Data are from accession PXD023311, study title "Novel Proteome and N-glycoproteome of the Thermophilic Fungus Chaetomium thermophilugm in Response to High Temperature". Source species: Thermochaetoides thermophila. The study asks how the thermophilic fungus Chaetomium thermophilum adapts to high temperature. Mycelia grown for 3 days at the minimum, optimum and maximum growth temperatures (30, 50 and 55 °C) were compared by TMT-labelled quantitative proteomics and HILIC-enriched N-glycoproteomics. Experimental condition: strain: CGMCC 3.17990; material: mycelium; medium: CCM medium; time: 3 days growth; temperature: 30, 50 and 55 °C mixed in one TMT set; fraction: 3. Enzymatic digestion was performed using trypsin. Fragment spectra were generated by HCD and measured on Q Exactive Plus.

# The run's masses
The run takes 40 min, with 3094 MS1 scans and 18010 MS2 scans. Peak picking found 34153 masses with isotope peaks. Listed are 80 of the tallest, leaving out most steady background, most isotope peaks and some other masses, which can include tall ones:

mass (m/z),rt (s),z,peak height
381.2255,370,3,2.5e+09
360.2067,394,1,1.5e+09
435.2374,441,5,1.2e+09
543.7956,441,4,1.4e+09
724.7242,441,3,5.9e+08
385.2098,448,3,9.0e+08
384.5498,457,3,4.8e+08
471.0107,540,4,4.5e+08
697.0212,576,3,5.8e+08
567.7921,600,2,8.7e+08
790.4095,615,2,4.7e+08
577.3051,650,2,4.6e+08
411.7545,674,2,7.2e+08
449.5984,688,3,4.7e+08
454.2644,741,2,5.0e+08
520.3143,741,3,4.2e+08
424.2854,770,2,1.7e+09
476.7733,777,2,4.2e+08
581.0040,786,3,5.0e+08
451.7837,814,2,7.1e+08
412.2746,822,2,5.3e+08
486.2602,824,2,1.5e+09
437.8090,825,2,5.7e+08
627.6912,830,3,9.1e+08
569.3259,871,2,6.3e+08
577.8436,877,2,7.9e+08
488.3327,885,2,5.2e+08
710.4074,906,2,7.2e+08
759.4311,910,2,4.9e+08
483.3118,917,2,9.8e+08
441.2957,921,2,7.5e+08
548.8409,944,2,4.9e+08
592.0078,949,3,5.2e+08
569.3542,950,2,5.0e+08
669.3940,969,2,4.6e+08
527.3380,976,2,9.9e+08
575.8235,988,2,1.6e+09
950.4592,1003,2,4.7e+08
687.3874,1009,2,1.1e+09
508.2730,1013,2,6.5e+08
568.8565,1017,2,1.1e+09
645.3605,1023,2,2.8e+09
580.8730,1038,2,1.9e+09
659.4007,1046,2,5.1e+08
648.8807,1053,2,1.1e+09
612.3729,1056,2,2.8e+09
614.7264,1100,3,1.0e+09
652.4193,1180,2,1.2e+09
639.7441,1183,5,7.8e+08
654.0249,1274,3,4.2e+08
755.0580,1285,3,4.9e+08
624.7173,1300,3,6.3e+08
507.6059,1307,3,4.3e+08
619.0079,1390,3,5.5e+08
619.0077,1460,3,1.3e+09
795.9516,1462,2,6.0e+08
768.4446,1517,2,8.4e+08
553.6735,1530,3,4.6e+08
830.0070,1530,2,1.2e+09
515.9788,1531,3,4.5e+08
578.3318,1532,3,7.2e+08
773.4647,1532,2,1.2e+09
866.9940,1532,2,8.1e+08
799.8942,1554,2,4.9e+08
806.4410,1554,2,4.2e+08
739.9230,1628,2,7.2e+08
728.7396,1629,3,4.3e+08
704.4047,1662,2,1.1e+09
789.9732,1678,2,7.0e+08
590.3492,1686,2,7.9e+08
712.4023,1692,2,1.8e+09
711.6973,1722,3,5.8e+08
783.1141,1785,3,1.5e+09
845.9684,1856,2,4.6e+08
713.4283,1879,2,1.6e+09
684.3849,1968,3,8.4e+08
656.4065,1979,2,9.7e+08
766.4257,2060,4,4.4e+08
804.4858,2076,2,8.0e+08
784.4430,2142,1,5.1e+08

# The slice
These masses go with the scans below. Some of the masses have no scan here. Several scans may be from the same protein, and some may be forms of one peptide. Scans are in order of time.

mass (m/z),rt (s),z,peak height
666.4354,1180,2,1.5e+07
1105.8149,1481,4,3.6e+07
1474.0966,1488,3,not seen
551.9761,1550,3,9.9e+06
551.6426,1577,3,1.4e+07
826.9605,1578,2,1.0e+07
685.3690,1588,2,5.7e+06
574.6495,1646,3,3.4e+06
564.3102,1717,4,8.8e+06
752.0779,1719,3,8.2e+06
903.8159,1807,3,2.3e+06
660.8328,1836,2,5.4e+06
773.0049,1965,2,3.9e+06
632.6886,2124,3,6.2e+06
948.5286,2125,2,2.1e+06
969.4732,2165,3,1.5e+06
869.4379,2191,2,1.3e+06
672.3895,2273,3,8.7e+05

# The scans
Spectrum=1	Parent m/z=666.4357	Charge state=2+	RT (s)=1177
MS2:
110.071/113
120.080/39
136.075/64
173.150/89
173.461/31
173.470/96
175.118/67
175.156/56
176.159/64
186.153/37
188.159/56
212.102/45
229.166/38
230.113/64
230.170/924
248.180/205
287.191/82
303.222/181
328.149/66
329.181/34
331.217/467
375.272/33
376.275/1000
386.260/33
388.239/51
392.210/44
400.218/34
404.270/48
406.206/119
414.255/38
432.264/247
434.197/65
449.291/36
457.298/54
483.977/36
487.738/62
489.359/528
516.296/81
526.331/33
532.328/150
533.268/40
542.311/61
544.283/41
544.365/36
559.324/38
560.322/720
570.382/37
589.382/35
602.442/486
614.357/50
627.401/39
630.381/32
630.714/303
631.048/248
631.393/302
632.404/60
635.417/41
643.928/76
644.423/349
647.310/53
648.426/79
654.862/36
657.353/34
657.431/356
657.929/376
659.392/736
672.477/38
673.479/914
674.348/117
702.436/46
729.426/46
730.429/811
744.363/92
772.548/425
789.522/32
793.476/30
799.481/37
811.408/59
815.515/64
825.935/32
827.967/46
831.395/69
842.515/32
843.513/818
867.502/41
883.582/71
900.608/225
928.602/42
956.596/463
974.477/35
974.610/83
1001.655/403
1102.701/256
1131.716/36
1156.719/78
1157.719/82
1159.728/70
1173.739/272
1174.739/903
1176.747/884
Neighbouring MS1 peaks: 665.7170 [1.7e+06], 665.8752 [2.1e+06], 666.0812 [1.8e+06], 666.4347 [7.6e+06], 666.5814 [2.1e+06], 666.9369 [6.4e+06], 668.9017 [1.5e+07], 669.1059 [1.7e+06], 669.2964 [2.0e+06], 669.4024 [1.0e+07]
Explained peaks: 212.102 = TQ-18 internal, 230.113 = TQ internal, 230.170 = whole tag, 303.222 = a_1, 329.181 = TQV internal, 331.217 = b_1, 376.275 = y_1, 400.218 = TQVA internal, 404.270 = a_2, 414.255 = b_2-18, 432.264 = b_2, 489.359 = y_2, 532.328 = a_3, 542.311 = b_3-18, 560.322 = b_3, 602.442 = y_3, 631.393 = a_4, 657.431 = p-18^2, 657.929 = p-17^2, 659.392 = b_4, 673.479 = y_4, 702.436 = a_5, 730.429 = b_5, 772.548 = y_5, 815.515 = a_6, 843.513 = b_6, 883.582 = y_6-17, 900.608 = y_6, 928.602 = a_7, 956.596 = b_7, 1001.655 = y_7
What it could be:
1. (tmt)-TTQVALIK(tmt)	secure
Protein: Putative 14-3-3 protein (CTHT_0054410, G0SBQ5, Chaetomium thermophilum)

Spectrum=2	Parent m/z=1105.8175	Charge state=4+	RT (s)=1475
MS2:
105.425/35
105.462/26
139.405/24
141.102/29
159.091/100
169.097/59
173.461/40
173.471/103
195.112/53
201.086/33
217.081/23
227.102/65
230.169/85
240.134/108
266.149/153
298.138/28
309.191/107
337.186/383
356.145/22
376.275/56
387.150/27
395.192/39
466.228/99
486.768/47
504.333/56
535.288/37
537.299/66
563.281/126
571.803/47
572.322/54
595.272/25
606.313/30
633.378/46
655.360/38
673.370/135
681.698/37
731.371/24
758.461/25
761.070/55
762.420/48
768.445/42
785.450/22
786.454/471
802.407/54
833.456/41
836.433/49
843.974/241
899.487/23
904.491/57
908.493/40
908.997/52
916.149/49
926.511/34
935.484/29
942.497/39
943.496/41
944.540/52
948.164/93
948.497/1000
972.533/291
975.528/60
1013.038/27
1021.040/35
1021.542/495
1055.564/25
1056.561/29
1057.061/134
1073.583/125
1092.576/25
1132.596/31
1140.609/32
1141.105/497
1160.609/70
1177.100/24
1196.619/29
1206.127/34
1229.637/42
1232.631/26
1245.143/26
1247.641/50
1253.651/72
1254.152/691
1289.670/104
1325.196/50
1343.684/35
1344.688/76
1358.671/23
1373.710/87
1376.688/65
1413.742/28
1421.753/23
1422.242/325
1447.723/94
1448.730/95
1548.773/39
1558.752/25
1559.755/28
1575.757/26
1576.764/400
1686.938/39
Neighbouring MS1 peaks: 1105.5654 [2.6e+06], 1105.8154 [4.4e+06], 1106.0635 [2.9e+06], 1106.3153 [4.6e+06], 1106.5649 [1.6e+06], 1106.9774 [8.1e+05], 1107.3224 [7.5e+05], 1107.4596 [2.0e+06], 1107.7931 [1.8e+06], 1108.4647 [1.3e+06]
Explained peaks: 141.102 = PA-28 internal, 159.091 = Imm-W, 169.097 = PA internal, 195.112 = PP internal, 201.086 = EA internal, 217.081 = SE internal, 227.102 = EP internal, 230.169 = whole tag, 240.134 = PAA internal, 266.149 = PPA internal, 298.138 = AEP internal, 337.186 = PPAA internal, 356.145 = PEE internal, 376.275 = y_1, 387.150 = EEQ internal, 395.192 = AEPP internal, 466.228 = PAAPE internal, 504.333 = y_2, 563.281 = PPAAPE internal, 572.322 = b_3, 595.272 = PAAPEE internal, 633.378 = y_3, 655.360 = b_4-18, 673.370 = b_4, 758.461 = a_5, 761.070 = y_17^3, 762.420 = y_4, 768.445 = b_5-18, 786.454 = b_5, 833.456 = y_5, 836.433 = y_19^3, 843.974 = y_11^2, 899.487 = y_12-18^2, 904.491 = y_6, 908.493 = y_12^2, 908.997 = y_12^2 iso1, 916.149 = y_22^3, 944.540 = a_6, 948.497 = y_23^3, 972.533 = b_6, 975.528 = y_7, 1021.542 = y_14^2, 1055.564 = b_7-18, 1056.561 = b_7-17, 1057.061 = y_15^2, 1073.583 = b_7, 1092.576 = y_16^2, 1132.596 = y_17-17^2, 1141.105 = y_17^2, 1160.609 = b_8, 1196.619 = y_18-18^2, 1229.637 = b_9-18, 1232.631 = y_9, 1245.143 = y_19-18^2, 1247.641 = b_9, 1254.152 = y_19^2, 1289.670 = y_20^2, 1325.196 = y_21^2, 1358.671 = b_10-18, 1373.710 = y_22^2, 1376.688 = b_10, 1422.242 = y_23^2, 1447.723 = b_11, 1448.730 = b_11 iso1, 1548.773 = a_12, 1558.752 = b_12-18, 1559.755 = b_12-18 iso1, 1576.764 = b_12, 1686.938 = y_11
What it could be:
1. (tmt)-DNLTLWTSSEAEPPAAPEPAAPEEPK(tmt)QEAAAEEQK(tmt) picked at isotope +1	secure
Protein: Putative 14-3-3 protein (CTHT_0054410, G0SBQ5, Chaetomium thermophilum)

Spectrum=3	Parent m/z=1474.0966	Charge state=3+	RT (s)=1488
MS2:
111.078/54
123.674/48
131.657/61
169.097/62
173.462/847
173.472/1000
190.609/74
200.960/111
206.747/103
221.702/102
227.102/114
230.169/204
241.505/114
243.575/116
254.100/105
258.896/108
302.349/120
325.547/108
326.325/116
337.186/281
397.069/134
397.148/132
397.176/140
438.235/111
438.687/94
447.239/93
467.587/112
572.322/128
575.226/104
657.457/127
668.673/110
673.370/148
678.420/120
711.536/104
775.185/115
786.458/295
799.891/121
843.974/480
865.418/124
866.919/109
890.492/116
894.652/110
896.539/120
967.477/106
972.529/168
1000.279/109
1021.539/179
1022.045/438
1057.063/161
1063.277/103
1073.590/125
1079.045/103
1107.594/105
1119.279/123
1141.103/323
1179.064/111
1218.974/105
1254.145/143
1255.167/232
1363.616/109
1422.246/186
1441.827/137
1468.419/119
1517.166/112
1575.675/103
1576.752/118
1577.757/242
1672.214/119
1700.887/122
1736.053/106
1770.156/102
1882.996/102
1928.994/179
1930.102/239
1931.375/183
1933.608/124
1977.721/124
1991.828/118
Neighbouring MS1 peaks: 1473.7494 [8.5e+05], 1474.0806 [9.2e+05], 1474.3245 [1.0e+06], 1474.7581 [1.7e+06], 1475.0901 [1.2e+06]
Explained peaks: 230.169 = whole tag, 572.322 = b_3, 673.370 = b_4, 786.458 = b_5, 843.974 = y_11^2, 972.529 = b_6, 1021.539 = y_14^2, 1022.045 = y_14^2 iso1, 1057.063 = y_15^2, 1073.590 = b_7, 1141.103 = y_17^2, 1254.145 = y_19^2, 1422.246 = y_23^2, 1576.752 = b_12, 1577.757 = b_12 iso1
What it could be:
1. (tmt)-DNLTLWTSSEAEPPAAPEPAAPEEPK(tmt)QEAAAEEQK(tmt) picked at isotope +1	probable
Protein: Putative 14-3-3 protein (CTHT_0054410, G0SBQ5, Chaetomium thermophilum)

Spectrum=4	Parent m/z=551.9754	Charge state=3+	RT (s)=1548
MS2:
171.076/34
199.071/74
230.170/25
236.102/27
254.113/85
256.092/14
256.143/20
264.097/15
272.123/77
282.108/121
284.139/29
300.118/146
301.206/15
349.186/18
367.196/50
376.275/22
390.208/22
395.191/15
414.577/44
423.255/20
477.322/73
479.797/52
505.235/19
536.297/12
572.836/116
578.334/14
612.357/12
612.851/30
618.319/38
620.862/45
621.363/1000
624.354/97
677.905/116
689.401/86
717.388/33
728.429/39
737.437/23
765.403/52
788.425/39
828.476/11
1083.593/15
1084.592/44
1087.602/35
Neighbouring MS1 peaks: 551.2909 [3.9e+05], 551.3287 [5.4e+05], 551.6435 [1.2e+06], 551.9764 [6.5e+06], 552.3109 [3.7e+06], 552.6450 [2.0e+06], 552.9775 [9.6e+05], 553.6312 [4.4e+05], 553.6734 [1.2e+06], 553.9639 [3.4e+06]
Explained peaks: 230.170 = whole tag, 301.206 = b_1, 390.208 = y_3, 505.235 = y_4, 618.319 = y_5, 624.354 = b_4, 717.388 = y_6, 737.437 = b_5, 788.425 = y_7
What it could be:
1. (tmt)-APPELQAVIDSQR picked at isotope +1	probable
Protein: Putative translation initiation factor (CTHT_0066060, G0SGE7, Chaetomium thermophilum)

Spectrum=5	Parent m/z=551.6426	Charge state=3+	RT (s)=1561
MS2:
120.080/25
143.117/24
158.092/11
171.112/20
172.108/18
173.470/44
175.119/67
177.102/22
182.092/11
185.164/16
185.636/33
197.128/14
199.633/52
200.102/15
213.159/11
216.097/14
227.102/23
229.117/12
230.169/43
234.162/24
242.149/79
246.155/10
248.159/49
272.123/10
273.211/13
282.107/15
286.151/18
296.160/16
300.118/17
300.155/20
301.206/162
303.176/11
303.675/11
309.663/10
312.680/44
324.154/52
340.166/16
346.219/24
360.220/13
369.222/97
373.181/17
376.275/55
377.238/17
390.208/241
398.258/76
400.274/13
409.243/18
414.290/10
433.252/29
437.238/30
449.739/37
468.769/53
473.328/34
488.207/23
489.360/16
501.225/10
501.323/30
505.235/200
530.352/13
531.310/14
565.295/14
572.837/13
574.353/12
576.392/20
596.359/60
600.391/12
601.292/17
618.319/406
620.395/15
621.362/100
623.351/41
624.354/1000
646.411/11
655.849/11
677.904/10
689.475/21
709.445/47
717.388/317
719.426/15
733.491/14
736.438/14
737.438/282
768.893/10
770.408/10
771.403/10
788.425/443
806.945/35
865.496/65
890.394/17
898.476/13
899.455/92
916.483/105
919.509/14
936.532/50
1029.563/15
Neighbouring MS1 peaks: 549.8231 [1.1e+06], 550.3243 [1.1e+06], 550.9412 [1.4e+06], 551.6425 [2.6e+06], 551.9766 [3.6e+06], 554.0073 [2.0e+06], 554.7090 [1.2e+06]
Explained peaks: 143.117 = AV-28 internal, 158.092 = y_1-17, 171.112 = AV internal, 172.108 = QA-28 internal, 175.119 = y_1, 185.164 = VI-28 internal, 200.102 = QA internal, 213.159 = VI internal, 216.097 = SQ internal, 227.102 = PE internal, 229.117 = ID internal, 230.169 = whole tag, 242.149 = LQ internal, 273.211 = a_1, 286.151 = y_2-17, 301.206 = b_1, 303.176 = y_2, 309.663 = y_5^2, 324.154 = PPE internal, 373.181 = y_3-17, 390.208 = y_3, 398.258 = b_2, 437.238 = PPEL internal, 449.739 = y_8-18^2, 488.207 = y_4-17, 505.235 = y_4, 565.295 = PPELQ internal, 596.359 = a_4, 601.292 = y_5-17, 618.319 = y_5, 624.354 = b_4, 709.445 = a_5, 717.388 = y_6, 719.426 = b_5-18, 737.438 = b_5, 770.408 = y_7-18, 771.403 = y_7-17, 788.425 = y_7, 865.496 = b_6, 898.476 = y_8-18, 899.455 = y_8-17, 916.483 = y_8, 919.509 = b_7-17, 936.532 = b_7, 1029.563 = y_9
What it could be:
1. (tmt)-APPELQAVIDSQR	secure
Protein: Putative translation initiation factor (CTHT_0066060, G0SGE7, Chaetomium thermophilum)

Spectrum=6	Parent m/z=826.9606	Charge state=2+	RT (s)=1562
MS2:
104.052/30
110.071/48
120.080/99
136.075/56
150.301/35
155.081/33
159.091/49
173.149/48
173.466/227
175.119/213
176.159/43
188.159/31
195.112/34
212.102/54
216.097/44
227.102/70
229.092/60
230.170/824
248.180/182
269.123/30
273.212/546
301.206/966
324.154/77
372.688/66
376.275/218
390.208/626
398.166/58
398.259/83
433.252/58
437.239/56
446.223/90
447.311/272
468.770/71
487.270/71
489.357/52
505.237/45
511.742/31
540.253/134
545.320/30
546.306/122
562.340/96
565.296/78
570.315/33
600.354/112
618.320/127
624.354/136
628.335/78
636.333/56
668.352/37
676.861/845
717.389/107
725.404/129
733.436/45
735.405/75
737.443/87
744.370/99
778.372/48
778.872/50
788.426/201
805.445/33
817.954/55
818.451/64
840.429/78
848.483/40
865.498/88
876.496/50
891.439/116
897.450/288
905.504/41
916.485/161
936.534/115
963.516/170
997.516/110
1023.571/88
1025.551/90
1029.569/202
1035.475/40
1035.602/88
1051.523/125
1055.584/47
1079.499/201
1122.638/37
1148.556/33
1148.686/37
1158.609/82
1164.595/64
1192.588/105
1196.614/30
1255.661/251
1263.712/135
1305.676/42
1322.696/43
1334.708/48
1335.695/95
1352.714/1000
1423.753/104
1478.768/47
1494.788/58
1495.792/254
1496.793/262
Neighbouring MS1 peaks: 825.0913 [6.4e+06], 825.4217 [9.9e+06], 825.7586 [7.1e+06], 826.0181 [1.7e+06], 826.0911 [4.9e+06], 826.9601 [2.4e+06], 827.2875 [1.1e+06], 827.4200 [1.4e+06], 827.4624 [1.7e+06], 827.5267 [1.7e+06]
The same neutral mass as scan 5, at another charge and at about the same time. Shared peaks include that scan's y_1, y_3, y_4, y_5, y_6, y_7, y_8 and y_9.
Explained peaks: 175.119 = y_1, 195.112 = PP internal, 216.097 = SQ internal, 227.102 = PE internal, 230.170 = whole tag, 273.212 = a_1, 301.206 = b_1, 324.154 = PPE internal, 390.208 = y_3, 398.259 = b_2, 437.239 = PPEL internal, 505.237 = y_4, 565.296 = PPELQ internal, 618.320 = y_5, 624.354 = b_4, 628.335 = y_11^2, 636.333 = PPELQA internal, 668.352 = y_12-17^2, 676.861 = y_12^2, 717.389 = y_6, 737.443 = b_5, 788.426 = y_7, 817.954 = p-18^2, 818.451 = p-17^2, 865.498 = b_6, 916.485 = y_8, 936.534 = b_7, 1029.569 = y_9, 1035.602 = b_8, 1148.686 = b_9, 1158.609 = y_10, 1255.661 = y_11, 1263.712 = b_10, 1334.708 = y_12-18, 1335.695 = y_12-17, 1352.714 = y_12
What it could be:
1. (tmt)-APPELQAVIDSQR	secure
Protein: Putative translation initiation factor (CTHT_0066060, G0SGE7, Chaetomium thermophilum)

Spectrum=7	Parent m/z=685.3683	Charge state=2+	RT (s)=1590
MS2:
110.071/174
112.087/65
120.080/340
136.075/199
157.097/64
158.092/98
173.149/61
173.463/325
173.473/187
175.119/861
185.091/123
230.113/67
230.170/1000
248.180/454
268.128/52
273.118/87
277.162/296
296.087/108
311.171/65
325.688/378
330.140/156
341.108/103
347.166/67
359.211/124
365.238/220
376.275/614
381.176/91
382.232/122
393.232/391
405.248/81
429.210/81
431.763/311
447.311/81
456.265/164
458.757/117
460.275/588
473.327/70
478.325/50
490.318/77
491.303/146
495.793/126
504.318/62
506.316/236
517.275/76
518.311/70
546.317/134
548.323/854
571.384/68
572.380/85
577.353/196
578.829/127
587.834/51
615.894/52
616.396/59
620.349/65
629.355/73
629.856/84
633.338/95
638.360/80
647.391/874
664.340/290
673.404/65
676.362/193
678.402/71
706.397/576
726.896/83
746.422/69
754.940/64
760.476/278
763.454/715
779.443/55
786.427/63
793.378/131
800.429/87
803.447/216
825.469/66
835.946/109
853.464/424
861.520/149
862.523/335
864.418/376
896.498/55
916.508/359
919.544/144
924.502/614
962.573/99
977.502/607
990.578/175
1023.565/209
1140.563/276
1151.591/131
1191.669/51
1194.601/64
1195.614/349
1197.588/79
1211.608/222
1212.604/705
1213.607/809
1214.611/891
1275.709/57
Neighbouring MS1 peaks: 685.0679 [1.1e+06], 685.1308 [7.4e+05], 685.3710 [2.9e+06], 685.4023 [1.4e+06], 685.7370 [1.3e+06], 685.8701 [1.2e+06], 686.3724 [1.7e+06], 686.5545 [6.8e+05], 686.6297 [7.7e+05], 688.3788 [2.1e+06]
Explained peaks: 112.087 = Imm-R-17, 120.080 = Imm-F, 136.075 = Imm-Y, 158.092 = y_1-17, 175.119 = y_1, 230.170 = whole tag, 273.118 = y_2-17, 330.140 = y_3-17, 347.166 = y_3, 365.238 = a_1, 393.232 = b_1, 429.210 = y_4-17, 478.325 = a_2, 506.316 = b_2, 517.275 = y_5, 577.353 = b_3, 664.340 = y_6, 676.362 = p-18^2, 678.402 = a_4, 706.397 = b_4, 793.378 = y_7, 825.469 = a_5, 853.464 = b_5, 864.418 = y_8, 924.502 = b_6, 977.502 = y_9, 1023.565 = b_7, 1195.614 = b_9
What it could be:
1. (tmt)-YLAEFAVGDR	secure
Protein: Putative 14-3-3 protein (CTHT_0054410, G0SBQ5, Chaetomium thermophilum)
Probable co-eluting peptide: (tmt)-EPPPLVGATTTIVGDK(tmt) (3+, m/z 685.07): 376.275 = y_1, 456.265 = b_2, 491.303 = y_2, 548.323 = y_3, 647.391 = y_4, 760.476 = y_5, 763.454 = b_5, 861.520 = y_6, 862.523 = b_6, 919.544 = b_7, 962.573 = y_7, 990.578 = b_8, 1191.669 = y_10

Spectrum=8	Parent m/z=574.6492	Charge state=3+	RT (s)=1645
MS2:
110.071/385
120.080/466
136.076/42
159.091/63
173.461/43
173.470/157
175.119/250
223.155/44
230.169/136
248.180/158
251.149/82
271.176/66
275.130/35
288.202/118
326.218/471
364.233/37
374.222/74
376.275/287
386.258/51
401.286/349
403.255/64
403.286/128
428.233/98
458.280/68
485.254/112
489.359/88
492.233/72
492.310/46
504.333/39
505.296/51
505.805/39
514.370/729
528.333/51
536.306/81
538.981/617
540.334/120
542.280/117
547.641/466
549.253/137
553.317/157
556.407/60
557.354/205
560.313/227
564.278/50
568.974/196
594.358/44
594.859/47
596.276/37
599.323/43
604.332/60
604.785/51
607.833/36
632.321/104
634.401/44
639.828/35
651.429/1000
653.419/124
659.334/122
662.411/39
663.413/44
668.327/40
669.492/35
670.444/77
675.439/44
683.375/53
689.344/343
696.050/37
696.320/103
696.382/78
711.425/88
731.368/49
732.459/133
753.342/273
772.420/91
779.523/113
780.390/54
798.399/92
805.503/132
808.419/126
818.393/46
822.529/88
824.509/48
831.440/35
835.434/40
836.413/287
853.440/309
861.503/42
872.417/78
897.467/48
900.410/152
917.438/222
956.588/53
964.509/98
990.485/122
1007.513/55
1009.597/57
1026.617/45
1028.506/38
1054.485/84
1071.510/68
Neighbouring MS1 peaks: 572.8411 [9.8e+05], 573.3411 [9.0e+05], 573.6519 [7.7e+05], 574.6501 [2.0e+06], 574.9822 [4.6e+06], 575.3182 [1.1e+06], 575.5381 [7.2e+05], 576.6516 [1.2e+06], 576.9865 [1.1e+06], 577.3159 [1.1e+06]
Explained peaks: none made
What it could be: none found

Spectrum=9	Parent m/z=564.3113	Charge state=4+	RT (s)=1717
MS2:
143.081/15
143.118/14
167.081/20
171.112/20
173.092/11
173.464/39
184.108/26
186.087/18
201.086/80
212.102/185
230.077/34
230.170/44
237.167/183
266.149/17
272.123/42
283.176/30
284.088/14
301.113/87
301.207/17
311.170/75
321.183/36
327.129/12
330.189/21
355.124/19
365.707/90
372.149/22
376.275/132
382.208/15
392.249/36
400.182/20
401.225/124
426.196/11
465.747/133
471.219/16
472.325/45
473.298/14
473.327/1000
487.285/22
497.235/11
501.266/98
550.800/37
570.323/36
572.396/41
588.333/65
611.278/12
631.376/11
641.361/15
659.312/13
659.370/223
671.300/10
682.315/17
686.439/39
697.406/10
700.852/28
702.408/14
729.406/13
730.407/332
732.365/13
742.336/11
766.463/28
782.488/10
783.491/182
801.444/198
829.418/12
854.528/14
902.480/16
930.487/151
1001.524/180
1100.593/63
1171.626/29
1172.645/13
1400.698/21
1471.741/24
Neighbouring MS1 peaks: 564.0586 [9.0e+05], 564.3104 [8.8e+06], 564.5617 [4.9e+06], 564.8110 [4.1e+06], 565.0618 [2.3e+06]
Explained peaks: 143.081 = AA internal, 143.118 = AV-28 internal, 171.112 = AV internal, 173.092 = TA internal, 184.108 = PN-28 internal, 186.087 = AN internal, 201.086 = AE internal, 212.102 = PN internal, 230.077 = ND internal, 230.170 = whole tag, 237.167 = y_2^2, 272.123 = AAE internal, 301.113 = AND internal, 301.207 = b_1, 311.170 = PNV internal, 372.149 = ANDA internal, 376.275 = y_1, 382.208 = APNV internal, 392.249 = y_5^2, 400.182 = VAND internal, 473.327 = y_2, 487.285 = b_2, 570.323 = b_3-18, 572.396 = y_3, 588.333 = b_3, 631.376 = a_4, 641.361 = b_4-18, 659.370 = b_4, 686.439 = y_4, 702.408 = a_5, 730.407 = b_5, 766.463 = y_5-17, 783.491 = y_5, 801.444 = b_6, 854.528 = y_6, 930.487 = b_7, 1001.524 = b_8, 1100.593 = b_9, 1171.626 = b_10, 1400.698 = b_12, 1471.741 = b_13
What it could be:
1. (tmt)-AWTAAAEAVANDAPNVPK(tmt)	secure
Protein: J domain-containing protein (CTHT_0047810, G0SAU4, Chaetomium thermophilum)

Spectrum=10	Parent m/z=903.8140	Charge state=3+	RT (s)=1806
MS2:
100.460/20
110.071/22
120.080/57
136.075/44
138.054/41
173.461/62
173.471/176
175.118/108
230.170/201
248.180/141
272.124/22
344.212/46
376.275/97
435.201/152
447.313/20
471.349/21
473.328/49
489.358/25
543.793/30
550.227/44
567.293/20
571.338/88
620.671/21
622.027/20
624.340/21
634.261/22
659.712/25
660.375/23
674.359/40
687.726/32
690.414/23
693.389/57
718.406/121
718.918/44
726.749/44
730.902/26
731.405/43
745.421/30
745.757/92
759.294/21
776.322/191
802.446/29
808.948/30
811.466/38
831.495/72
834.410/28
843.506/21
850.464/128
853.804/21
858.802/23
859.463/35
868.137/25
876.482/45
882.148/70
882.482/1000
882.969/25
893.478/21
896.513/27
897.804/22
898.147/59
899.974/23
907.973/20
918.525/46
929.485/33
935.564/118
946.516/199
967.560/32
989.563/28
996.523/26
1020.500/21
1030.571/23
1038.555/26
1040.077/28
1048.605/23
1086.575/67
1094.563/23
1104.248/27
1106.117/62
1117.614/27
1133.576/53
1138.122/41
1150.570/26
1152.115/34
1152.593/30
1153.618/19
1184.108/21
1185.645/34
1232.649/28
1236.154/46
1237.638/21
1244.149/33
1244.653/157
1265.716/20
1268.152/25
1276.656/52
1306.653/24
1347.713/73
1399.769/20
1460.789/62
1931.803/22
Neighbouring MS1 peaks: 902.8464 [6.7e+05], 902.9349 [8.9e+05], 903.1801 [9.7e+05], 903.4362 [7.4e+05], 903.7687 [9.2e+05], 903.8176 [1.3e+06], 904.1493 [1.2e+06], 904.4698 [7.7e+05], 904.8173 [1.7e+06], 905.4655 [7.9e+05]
Explained peaks: 120.080 = Imm-F, 175.118 = y_1, 230.170 = whole tag, 344.212 = b_1, 435.201 = y_3, 471.349 = LK(tmt) internal, 550.227 = y_4, 567.293 = y_7^2, 571.338 = b_4, 674.359 = y_9^2, 690.414 = a_5, 718.406 = b_5, 730.902 = y_10^2, 731.405 = y_10^2 iso1, 759.294 = y_6-17, 776.322 = y_6, 808.948 = y_12^2, 831.495 = b_6, 882.482 = p-64^3, 897.804 = p-18^3, 898.147 = p-17^3, 918.525 = a_7, 929.485 = b_7-17, 946.516 = b_7, 967.560 = b_14^2, 996.523 = y_15^2, 1086.575 = b_9-64, 1133.576 = y_7, 1138.122 = b_17^2, 1150.570 = b_9, 1185.645 = b_10-64, 1268.152 = b_19^2, 1347.713 = y_9, 1399.769 = b_12-64, 1460.789 = y_10
What it could be:
1. (tmt)-NGGLFIDM(ox)GVLTLK(tmt)PEDMER	secure
Protein: Uracil catabolism protein (CTHT_0027580, G0S764, Chaetomium thermophilum)

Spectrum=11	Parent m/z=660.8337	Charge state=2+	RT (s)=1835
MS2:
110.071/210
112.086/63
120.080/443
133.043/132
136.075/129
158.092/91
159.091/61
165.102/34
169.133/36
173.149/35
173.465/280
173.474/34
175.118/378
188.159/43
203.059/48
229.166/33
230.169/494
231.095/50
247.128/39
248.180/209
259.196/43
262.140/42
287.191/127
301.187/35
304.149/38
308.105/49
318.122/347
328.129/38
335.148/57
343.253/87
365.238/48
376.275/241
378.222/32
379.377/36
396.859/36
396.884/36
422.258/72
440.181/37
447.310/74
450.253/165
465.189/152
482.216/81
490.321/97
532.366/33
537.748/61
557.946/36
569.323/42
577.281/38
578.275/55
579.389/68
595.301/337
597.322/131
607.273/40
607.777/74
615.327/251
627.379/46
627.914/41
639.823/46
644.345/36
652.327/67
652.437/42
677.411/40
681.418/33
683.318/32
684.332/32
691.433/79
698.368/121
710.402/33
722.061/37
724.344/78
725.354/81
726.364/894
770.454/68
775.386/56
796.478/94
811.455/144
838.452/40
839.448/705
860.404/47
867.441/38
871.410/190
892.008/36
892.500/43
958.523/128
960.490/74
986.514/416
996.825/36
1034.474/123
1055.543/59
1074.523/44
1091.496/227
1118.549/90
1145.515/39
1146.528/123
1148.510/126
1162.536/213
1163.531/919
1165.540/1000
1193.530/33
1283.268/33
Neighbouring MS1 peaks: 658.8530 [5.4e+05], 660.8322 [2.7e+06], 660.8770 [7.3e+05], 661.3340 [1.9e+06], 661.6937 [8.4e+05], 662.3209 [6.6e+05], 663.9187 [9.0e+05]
Explained peaks: 112.086 = Imm-R-17, 120.080 = Imm-F, 133.043 = Imm-C(cam), 136.075 = Imm-Y, 158.092 = y_1-17, 175.118 = y_1, 230.169 = whole tag, 259.196 = a_1, 287.191 = b_1, 308.105 = FC(cam) internal, 318.122 = y_2-17, 335.148 = y_2, 422.258 = a_2, 440.181 = YFE internal, 450.253 = b_2, 465.189 = y_3-17, 482.216 = y_3, 569.323 = a_3, 578.275 = y_4-17, 595.301 = y_4, 597.322 = b_3, 698.368 = a_4, 724.344 = y_5, 726.364 = b_4, 811.455 = a_5, 839.448 = b_5, 871.410 = y_6, 958.523 = a_6, 986.514 = b_6, 1034.474 = y_7
What it could be:
1. (tmt)-GYFELFC(cam)R	secure
Protein: Exocyst complex component Sec8 (CTHT_0061930, G0SE01, Chaetomium thermophilum)

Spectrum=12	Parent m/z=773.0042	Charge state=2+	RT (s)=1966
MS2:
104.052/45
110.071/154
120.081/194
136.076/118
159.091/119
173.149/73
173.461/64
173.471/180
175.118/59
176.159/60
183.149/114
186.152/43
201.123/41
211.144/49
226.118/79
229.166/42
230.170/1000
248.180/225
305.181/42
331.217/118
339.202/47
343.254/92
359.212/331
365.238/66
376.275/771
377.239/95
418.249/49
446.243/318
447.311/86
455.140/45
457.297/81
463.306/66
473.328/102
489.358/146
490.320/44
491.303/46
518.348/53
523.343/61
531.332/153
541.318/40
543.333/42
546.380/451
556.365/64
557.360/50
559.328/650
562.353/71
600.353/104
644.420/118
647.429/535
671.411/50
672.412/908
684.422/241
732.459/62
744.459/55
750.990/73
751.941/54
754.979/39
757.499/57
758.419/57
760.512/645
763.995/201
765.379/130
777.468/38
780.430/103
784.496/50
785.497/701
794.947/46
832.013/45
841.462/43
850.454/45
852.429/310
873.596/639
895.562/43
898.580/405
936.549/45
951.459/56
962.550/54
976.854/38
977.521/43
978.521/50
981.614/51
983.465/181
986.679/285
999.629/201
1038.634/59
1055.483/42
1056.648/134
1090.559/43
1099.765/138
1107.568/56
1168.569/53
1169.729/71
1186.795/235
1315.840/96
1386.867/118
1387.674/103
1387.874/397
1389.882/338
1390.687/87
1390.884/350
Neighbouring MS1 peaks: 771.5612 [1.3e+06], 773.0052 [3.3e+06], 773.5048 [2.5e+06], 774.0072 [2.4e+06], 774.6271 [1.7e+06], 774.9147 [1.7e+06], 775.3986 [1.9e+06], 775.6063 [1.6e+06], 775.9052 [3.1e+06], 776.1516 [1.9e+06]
Explained peaks: 201.123 = SL internal, 230.170 = whole tag, 331.217 = a_1, 359.212 = b_1, 376.275 = y_1, 418.249 = a_2, 446.243 = b_2, 489.358 = y_2, 531.332 = a_3, 541.318 = b_3-18, 546.380 = y_3, 559.328 = b_3, 644.420 = a_4, 647.429 = y_4, 672.412 = b_4, 757.499 = a_5, 760.512 = y_5, 763.995 = p-18^2, 785.497 = b_5, 873.596 = y_6, 898.580 = b_6, 981.614 = b_7-18, 986.679 = y_7, 999.629 = b_7, 1038.634 = b_8-18, 1056.648 = b_8, 1099.765 = y_8, 1169.729 = b_9, 1186.795 = y_9
What it could be:
1. (tmt)-ESLIILTGLK(tmt)	secure
Protein: histone acetyltransferase (CTHT_0056600, G0SCB2, Chaetomium thermophilum)

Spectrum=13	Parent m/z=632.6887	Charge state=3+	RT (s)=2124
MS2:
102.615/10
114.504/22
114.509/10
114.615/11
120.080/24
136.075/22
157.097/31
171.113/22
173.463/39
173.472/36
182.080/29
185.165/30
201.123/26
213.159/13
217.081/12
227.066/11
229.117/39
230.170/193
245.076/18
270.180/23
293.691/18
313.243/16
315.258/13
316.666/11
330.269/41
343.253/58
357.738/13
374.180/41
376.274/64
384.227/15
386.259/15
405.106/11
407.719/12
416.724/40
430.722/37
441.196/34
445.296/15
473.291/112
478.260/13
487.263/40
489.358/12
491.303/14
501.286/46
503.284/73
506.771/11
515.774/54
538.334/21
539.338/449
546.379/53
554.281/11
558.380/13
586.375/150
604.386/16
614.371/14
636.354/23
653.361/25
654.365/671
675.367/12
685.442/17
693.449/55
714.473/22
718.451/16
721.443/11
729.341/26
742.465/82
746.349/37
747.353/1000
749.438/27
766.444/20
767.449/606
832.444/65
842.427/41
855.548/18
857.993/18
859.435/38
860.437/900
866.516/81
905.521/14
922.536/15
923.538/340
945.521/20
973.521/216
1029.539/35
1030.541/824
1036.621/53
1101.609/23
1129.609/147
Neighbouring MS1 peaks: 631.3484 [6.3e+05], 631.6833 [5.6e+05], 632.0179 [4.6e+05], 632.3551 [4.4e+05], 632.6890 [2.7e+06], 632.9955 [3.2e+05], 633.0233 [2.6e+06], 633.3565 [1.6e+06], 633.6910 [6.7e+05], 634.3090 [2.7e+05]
Explained peaks: 136.075 = Imm-Y, 157.097 = GV internal, 171.113 = LG internal, 182.080 = y_1, 185.165 = VL-28 internal, 201.123 = DI-28 internal, 213.159 = VL internal, 217.081 = ED-28 internal, 227.066 = ED-18 internal, 229.117 = DI internal, 230.170 = whole tag, 245.076 = ED internal, 270.180 = LGV internal, 315.258 = a_1, 343.253 = b_1, 384.227 = y_4^2, 405.106 = C(cam)ED internal, 445.296 = DK(tmt)-28 internal, 473.291 = DK(tmt) internal, 503.284 = b_2, 539.338 = y_2, 586.375 = LDK(tmt) internal, 636.354 = y_3-18, 654.365 = y_3, 685.442 = VLDK(tmt) internal, 729.341 = b_4-18, 747.353 = b_4, 749.438 = y_4-18, 767.449 = y_4, 832.444 = a_5, 842.427 = b_5-18, 857.993 = b_11^2, 860.437 = b_5, 866.516 = y_5, 905.521 = y_6-18, 923.538 = y_6, 945.521 = a_6, 973.521 = b_6, 1030.541 = b_7, 1036.621 = y_7, 1101.609 = a_8, 1129.609 = b_8
What it could be:
1. (tmt)-IC(cam)EDILGVLDK(tmt)Y	secure
Protein: Putative 14-3-3 protein (CTHT_0054410, G0SBQ5, Chaetomium thermophilum)

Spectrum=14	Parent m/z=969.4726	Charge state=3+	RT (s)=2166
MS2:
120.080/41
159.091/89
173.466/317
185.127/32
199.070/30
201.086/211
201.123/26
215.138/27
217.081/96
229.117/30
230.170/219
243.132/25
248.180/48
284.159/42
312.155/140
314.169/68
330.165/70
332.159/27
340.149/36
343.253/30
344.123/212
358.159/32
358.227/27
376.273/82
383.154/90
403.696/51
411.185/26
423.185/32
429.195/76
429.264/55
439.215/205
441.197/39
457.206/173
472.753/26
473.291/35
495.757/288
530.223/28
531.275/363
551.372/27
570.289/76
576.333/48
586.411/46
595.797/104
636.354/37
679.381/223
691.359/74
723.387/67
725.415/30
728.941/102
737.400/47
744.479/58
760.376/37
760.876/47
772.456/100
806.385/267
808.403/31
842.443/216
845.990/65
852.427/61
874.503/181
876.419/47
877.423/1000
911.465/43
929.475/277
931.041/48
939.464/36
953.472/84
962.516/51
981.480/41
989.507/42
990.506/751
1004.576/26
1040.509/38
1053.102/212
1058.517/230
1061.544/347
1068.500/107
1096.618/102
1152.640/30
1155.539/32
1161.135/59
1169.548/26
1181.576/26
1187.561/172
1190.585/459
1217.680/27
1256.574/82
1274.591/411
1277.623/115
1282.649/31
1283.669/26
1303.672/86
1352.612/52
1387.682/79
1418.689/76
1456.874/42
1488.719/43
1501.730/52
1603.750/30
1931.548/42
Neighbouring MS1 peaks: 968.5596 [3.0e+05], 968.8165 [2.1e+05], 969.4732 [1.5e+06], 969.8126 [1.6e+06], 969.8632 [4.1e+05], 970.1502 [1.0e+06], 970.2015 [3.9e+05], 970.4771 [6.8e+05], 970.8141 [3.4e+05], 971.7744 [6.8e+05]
Explained peaks: 120.080 = Imm-F, 185.127 = AI internal, 199.070 = DT-18 internal, 201.086 = AE internal, 201.123 = LS internal, 215.138 = TL internal, 217.081 = DT internal, 229.117 = LD internal, 230.170 = whole tag, 243.132 = EL internal, 312.155 = LDT-18 internal, 314.169 = IAE internal, 330.165 = LDT internal, 340.149 = ELD-18 internal, 358.159 = ELD internal, 358.227 = b_1, 429.195 = AELD internal, 429.264 = b_2, 473.291 = K(tmt)D internal, 576.333 = b_3, 636.354 = YK(tmt)D internal, 679.381 = y_4, 691.359 = b_4, 723.387 = SYK(tmt)D internal, 737.400 = ESYK(tmt) internal, 806.385 = b_5, 842.443 = y_5, 877.423 = b_6, 911.465 = y_6-18, 929.475 = y_6, 962.516 = a_7, 990.506 = b_7, 1040.509 = y_7-18, 1058.517 = y_7, 1061.544 = b_8, 1169.548 = y_8-18, 1187.561 = y_8, 1190.585 = b_9, 1256.574 = y_9-18, 1274.591 = y_9, 1303.672 = b_10, 1387.682 = y_10, 1418.689 = b_11, 1488.719 = y_11, 1501.730 = b_12-18, 1603.750 = y_12
What it could be:
1. (tmt)-QAFDDAIAELDTLSEESYK(tmt)DST	secure
Protein: Putative 14-3-3 protein (CTHT_0054410, G0SBQ5, Chaetomium thermophilum)

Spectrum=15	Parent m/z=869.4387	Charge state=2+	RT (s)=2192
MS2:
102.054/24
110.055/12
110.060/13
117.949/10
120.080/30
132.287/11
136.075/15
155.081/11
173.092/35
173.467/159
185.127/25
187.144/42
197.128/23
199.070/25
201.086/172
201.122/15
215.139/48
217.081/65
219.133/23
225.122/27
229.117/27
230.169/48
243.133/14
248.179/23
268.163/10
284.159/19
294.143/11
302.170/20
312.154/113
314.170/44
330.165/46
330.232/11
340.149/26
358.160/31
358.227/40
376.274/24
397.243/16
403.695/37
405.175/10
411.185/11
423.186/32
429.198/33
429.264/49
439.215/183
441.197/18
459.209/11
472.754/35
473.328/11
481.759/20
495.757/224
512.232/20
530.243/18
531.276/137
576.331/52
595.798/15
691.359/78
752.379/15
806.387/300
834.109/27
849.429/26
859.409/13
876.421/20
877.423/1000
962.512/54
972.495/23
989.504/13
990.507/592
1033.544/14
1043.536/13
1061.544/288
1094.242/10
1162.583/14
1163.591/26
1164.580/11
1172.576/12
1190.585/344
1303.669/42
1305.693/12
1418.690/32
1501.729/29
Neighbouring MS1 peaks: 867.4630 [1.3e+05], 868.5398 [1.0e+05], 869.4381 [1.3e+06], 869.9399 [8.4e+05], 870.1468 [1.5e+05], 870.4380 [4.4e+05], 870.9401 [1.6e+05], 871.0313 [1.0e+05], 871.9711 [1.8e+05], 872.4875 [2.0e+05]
Relative to scan 14, this peptide measures about 1168.53 Da lighter. Recurring here: that scan's b_4, b_5, b_6, b_7, b_8, b_9, b_10 and b_11.
Explained peaks: 102.054 = Imm-E, 120.080 = Imm-F, 173.092 = AE-28 internal, 185.127 = AI internal, 187.144 = TL-28 internal, 197.128 = TL-18 internal, 199.070 = DT-18 internal, 201.086 = AE internal, 201.122 = y_2-18, 215.139 = TL internal, 217.081 = DT internal, 219.133 = y_2, 225.122 = EL-18 internal, 229.117 = LD internal, 230.169 = whole tag, 243.133 = EL internal, 302.170 = y_3-18, 312.154 = LDT-18 internal, 314.170 = IAE internal, 330.165 = LDT internal, 330.232 = a_1, 340.149 = ELD-18 internal, 358.160 = ELD internal, 358.227 = b_1, 429.198 = AELD internal, 429.264 = b_2, 459.209 = ELDT internal, 576.331 = b_3, 691.359 = b_4, 806.387 = b_5, 849.429 = a_6, 859.409 = b_6-18, 877.423 = b_6, 962.512 = a_7, 972.495 = b_7-18, 990.507 = b_7, 1033.544 = a_8, 1043.536 = b_8-18, 1061.544 = b_8, 1162.583 = a_9, 1172.576 = b_9-18, 1190.585 = b_9, 1303.669 = b_10, 1418.690 = b_11, 1501.729 = b_12-18
What it could be:
1. (tmt)-QAFDDAIAELDTLS	secure
Protein: Putative 14-3-3 protein (CTHT_0054410, G0SBQ5, Chaetomium thermophilum)

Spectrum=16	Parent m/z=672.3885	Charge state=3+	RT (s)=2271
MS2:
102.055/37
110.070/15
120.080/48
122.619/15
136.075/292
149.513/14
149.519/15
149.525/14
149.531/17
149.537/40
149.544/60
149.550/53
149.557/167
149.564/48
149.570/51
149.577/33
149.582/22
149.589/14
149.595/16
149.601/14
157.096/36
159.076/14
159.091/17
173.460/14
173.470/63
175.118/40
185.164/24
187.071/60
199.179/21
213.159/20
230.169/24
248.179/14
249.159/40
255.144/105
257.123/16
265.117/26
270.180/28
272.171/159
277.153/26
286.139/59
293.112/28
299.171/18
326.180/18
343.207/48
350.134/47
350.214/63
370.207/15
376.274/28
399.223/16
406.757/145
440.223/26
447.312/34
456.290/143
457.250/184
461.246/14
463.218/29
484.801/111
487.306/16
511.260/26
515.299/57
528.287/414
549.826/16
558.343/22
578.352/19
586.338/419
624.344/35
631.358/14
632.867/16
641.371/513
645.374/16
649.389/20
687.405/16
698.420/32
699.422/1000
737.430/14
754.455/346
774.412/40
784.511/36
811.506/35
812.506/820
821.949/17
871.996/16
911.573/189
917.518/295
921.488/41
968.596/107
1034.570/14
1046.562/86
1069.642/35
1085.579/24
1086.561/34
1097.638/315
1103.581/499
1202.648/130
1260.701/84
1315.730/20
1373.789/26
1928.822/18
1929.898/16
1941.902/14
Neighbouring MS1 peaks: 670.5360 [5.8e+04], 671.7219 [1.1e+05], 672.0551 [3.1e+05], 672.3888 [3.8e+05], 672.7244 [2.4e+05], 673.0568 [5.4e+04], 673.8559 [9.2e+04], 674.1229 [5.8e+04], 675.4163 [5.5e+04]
Explained peaks: 102.055 = Imm-E, 136.075 = Imm-Y, 157.096 = VG internal, 159.076 = GE-28 internal, 175.118 = y_1, 185.164 = LV-28 internal, 187.071 = GE internal, 213.159 = LV internal, 230.169 = whole tag, 249.159 = YL-28 internal, 255.144 = y_2-17, 257.123 = ANA internal, 265.117 = EY-28 internal, 270.180 = LVG internal, 272.171 = y_2, 277.153 = YL internal, 286.139 = VGE internal, 293.112 = EY internal, 299.171 = IAN internal, 326.180 = y_3-17, 343.207 = y_3, 350.134 = GEY internal, 370.207 = IANA internal, 399.223 = LVGE internal, 440.223 = y_4-17, 457.250 = y_4, 463.218 = GEYL internal, 487.306 = a_3, 511.260 = y_5-17, 515.299 = b_3, 528.287 = y_5, 558.343 = a_4, 586.338 = b_4, 624.344 = y_6-17, 641.371 = y_6, 699.422 = b_5, 737.430 = y_7-17, 754.455 = y_7, 784.511 = a_6, 812.506 = b_6, 911.573 = b_7, 917.518 = y_8, 968.596 = b_8, 1046.562 = y_9, 1069.642 = a_9, 1085.579 = y_10-18, 1086.561 = y_10-17, 1097.638 = b_9, 1103.581 = y_10, 1202.648 = y_11, 1260.701 = b_10, 1315.730 = y_12, 1373.789 = b_11
What it could be:
1. (tmt)-DGLALLVGEYLIANAPR picked at isotope +1	secure
Protein: Exocyst complex component Sec8 (CTHT_0061930, G0SE01, Chaetomium thermophilum)

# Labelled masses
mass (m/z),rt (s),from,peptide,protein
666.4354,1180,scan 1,(tmt)-TTQVALIK(tmt),Putative 14-3-3 protein (G0SBQ5)
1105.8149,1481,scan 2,(tmt)-DNLTLWTSSEAEPPAAPEPAAPEEPK(tmt)QEAAAEEQK(tmt) picked at isotope +1,Putative 14-3-3 protein (G0SBQ5)
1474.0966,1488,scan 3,(tmt)-DNLTLWTSSEAEPPAAPEPAAPEEPK(tmt)QEAAAEEQK(tmt) picked at isotope +1,Putative 14-3-3 protein (G0SBQ5)
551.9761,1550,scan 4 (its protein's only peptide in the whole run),(tmt)-APPELQAVIDSQR picked at isotope +1,Putative translation initiation factor (G0SGE7) (rests on one peptide)
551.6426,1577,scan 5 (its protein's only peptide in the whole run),(tmt)-APPELQAVIDSQR,Putative translation initiation factor (G0SGE7) (rests on one peptide)
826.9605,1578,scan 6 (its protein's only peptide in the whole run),(tmt)-APPELQAVIDSQR,Putative translation initiation factor (G0SGE7) (rests on one peptide)
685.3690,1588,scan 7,(tmt)-YLAEFAVGDR,Putative 14-3-3 protein (G0SBQ5)
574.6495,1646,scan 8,unknown,-
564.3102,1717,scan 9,(tmt)-AWTAAAEAVANDAPNVPK(tmt),J domain-containing protein (G0SAU4)
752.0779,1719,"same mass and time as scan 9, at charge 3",(tmt)-AWTAAAEAVANDAPNVPK(tmt),J domain-containing protein (G0SAU4)
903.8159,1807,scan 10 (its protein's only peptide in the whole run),(tmt)-NGGLFIDM(ox)GVLTLK(tmt)PEDMER,Uracil catabolism protein (G0S764) (rests on one peptide)
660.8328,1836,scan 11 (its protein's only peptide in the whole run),(tmt)-GYFELFC(cam)R,Exocyst complex component Sec8 (G0SE01) (rests on one peptide)
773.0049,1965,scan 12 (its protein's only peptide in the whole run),(tmt)-ESLIILTGLK(tmt),histone acetyltransferase (G0SCB2) (rests on one peptide)
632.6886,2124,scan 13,(tmt)-IC(cam)EDILGVLDK(tmt)Y,Putative 14-3-3 protein (G0SBQ5)
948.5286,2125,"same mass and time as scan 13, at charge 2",(tmt)-IC(cam)EDILGVLDK(tmt)Y,Putative 14-3-3 protein (G0SBQ5)
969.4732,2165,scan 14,(tmt)-QAFDDAIAELDTLSEESYK(tmt)DST,Putative 14-3-3 protein (G0SBQ5)
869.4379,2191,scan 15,(tmt)-QAFDDAIAELDTLS,Putative 14-3-3 protein (G0SBQ5)
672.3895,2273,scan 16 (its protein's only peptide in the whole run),(tmt)-DGLALLVGEYLIANAPR picked at isotope +1,Exocyst complex component Sec8 (G0SE01) (rests on one peptide)

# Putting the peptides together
- Scans 1, 2, 3, 7, 13, 14 and 15: 6 peptides of Putative 14-3-3 protein (CTHT_0054410, G0SBQ5, Chaetomium thermophilum). These scans cover residues 54-61, 74-85, 109-118, 175-196 and 204-238 of its 240 residues.
- Scans 11 and 16: 2 peptides of Exocyst complex component Sec8 (CTHT_0061930, G0SE01, Chaetomium thermophilum). These scans cover residues 976-992 and 1030-1037 of its 1126 residues.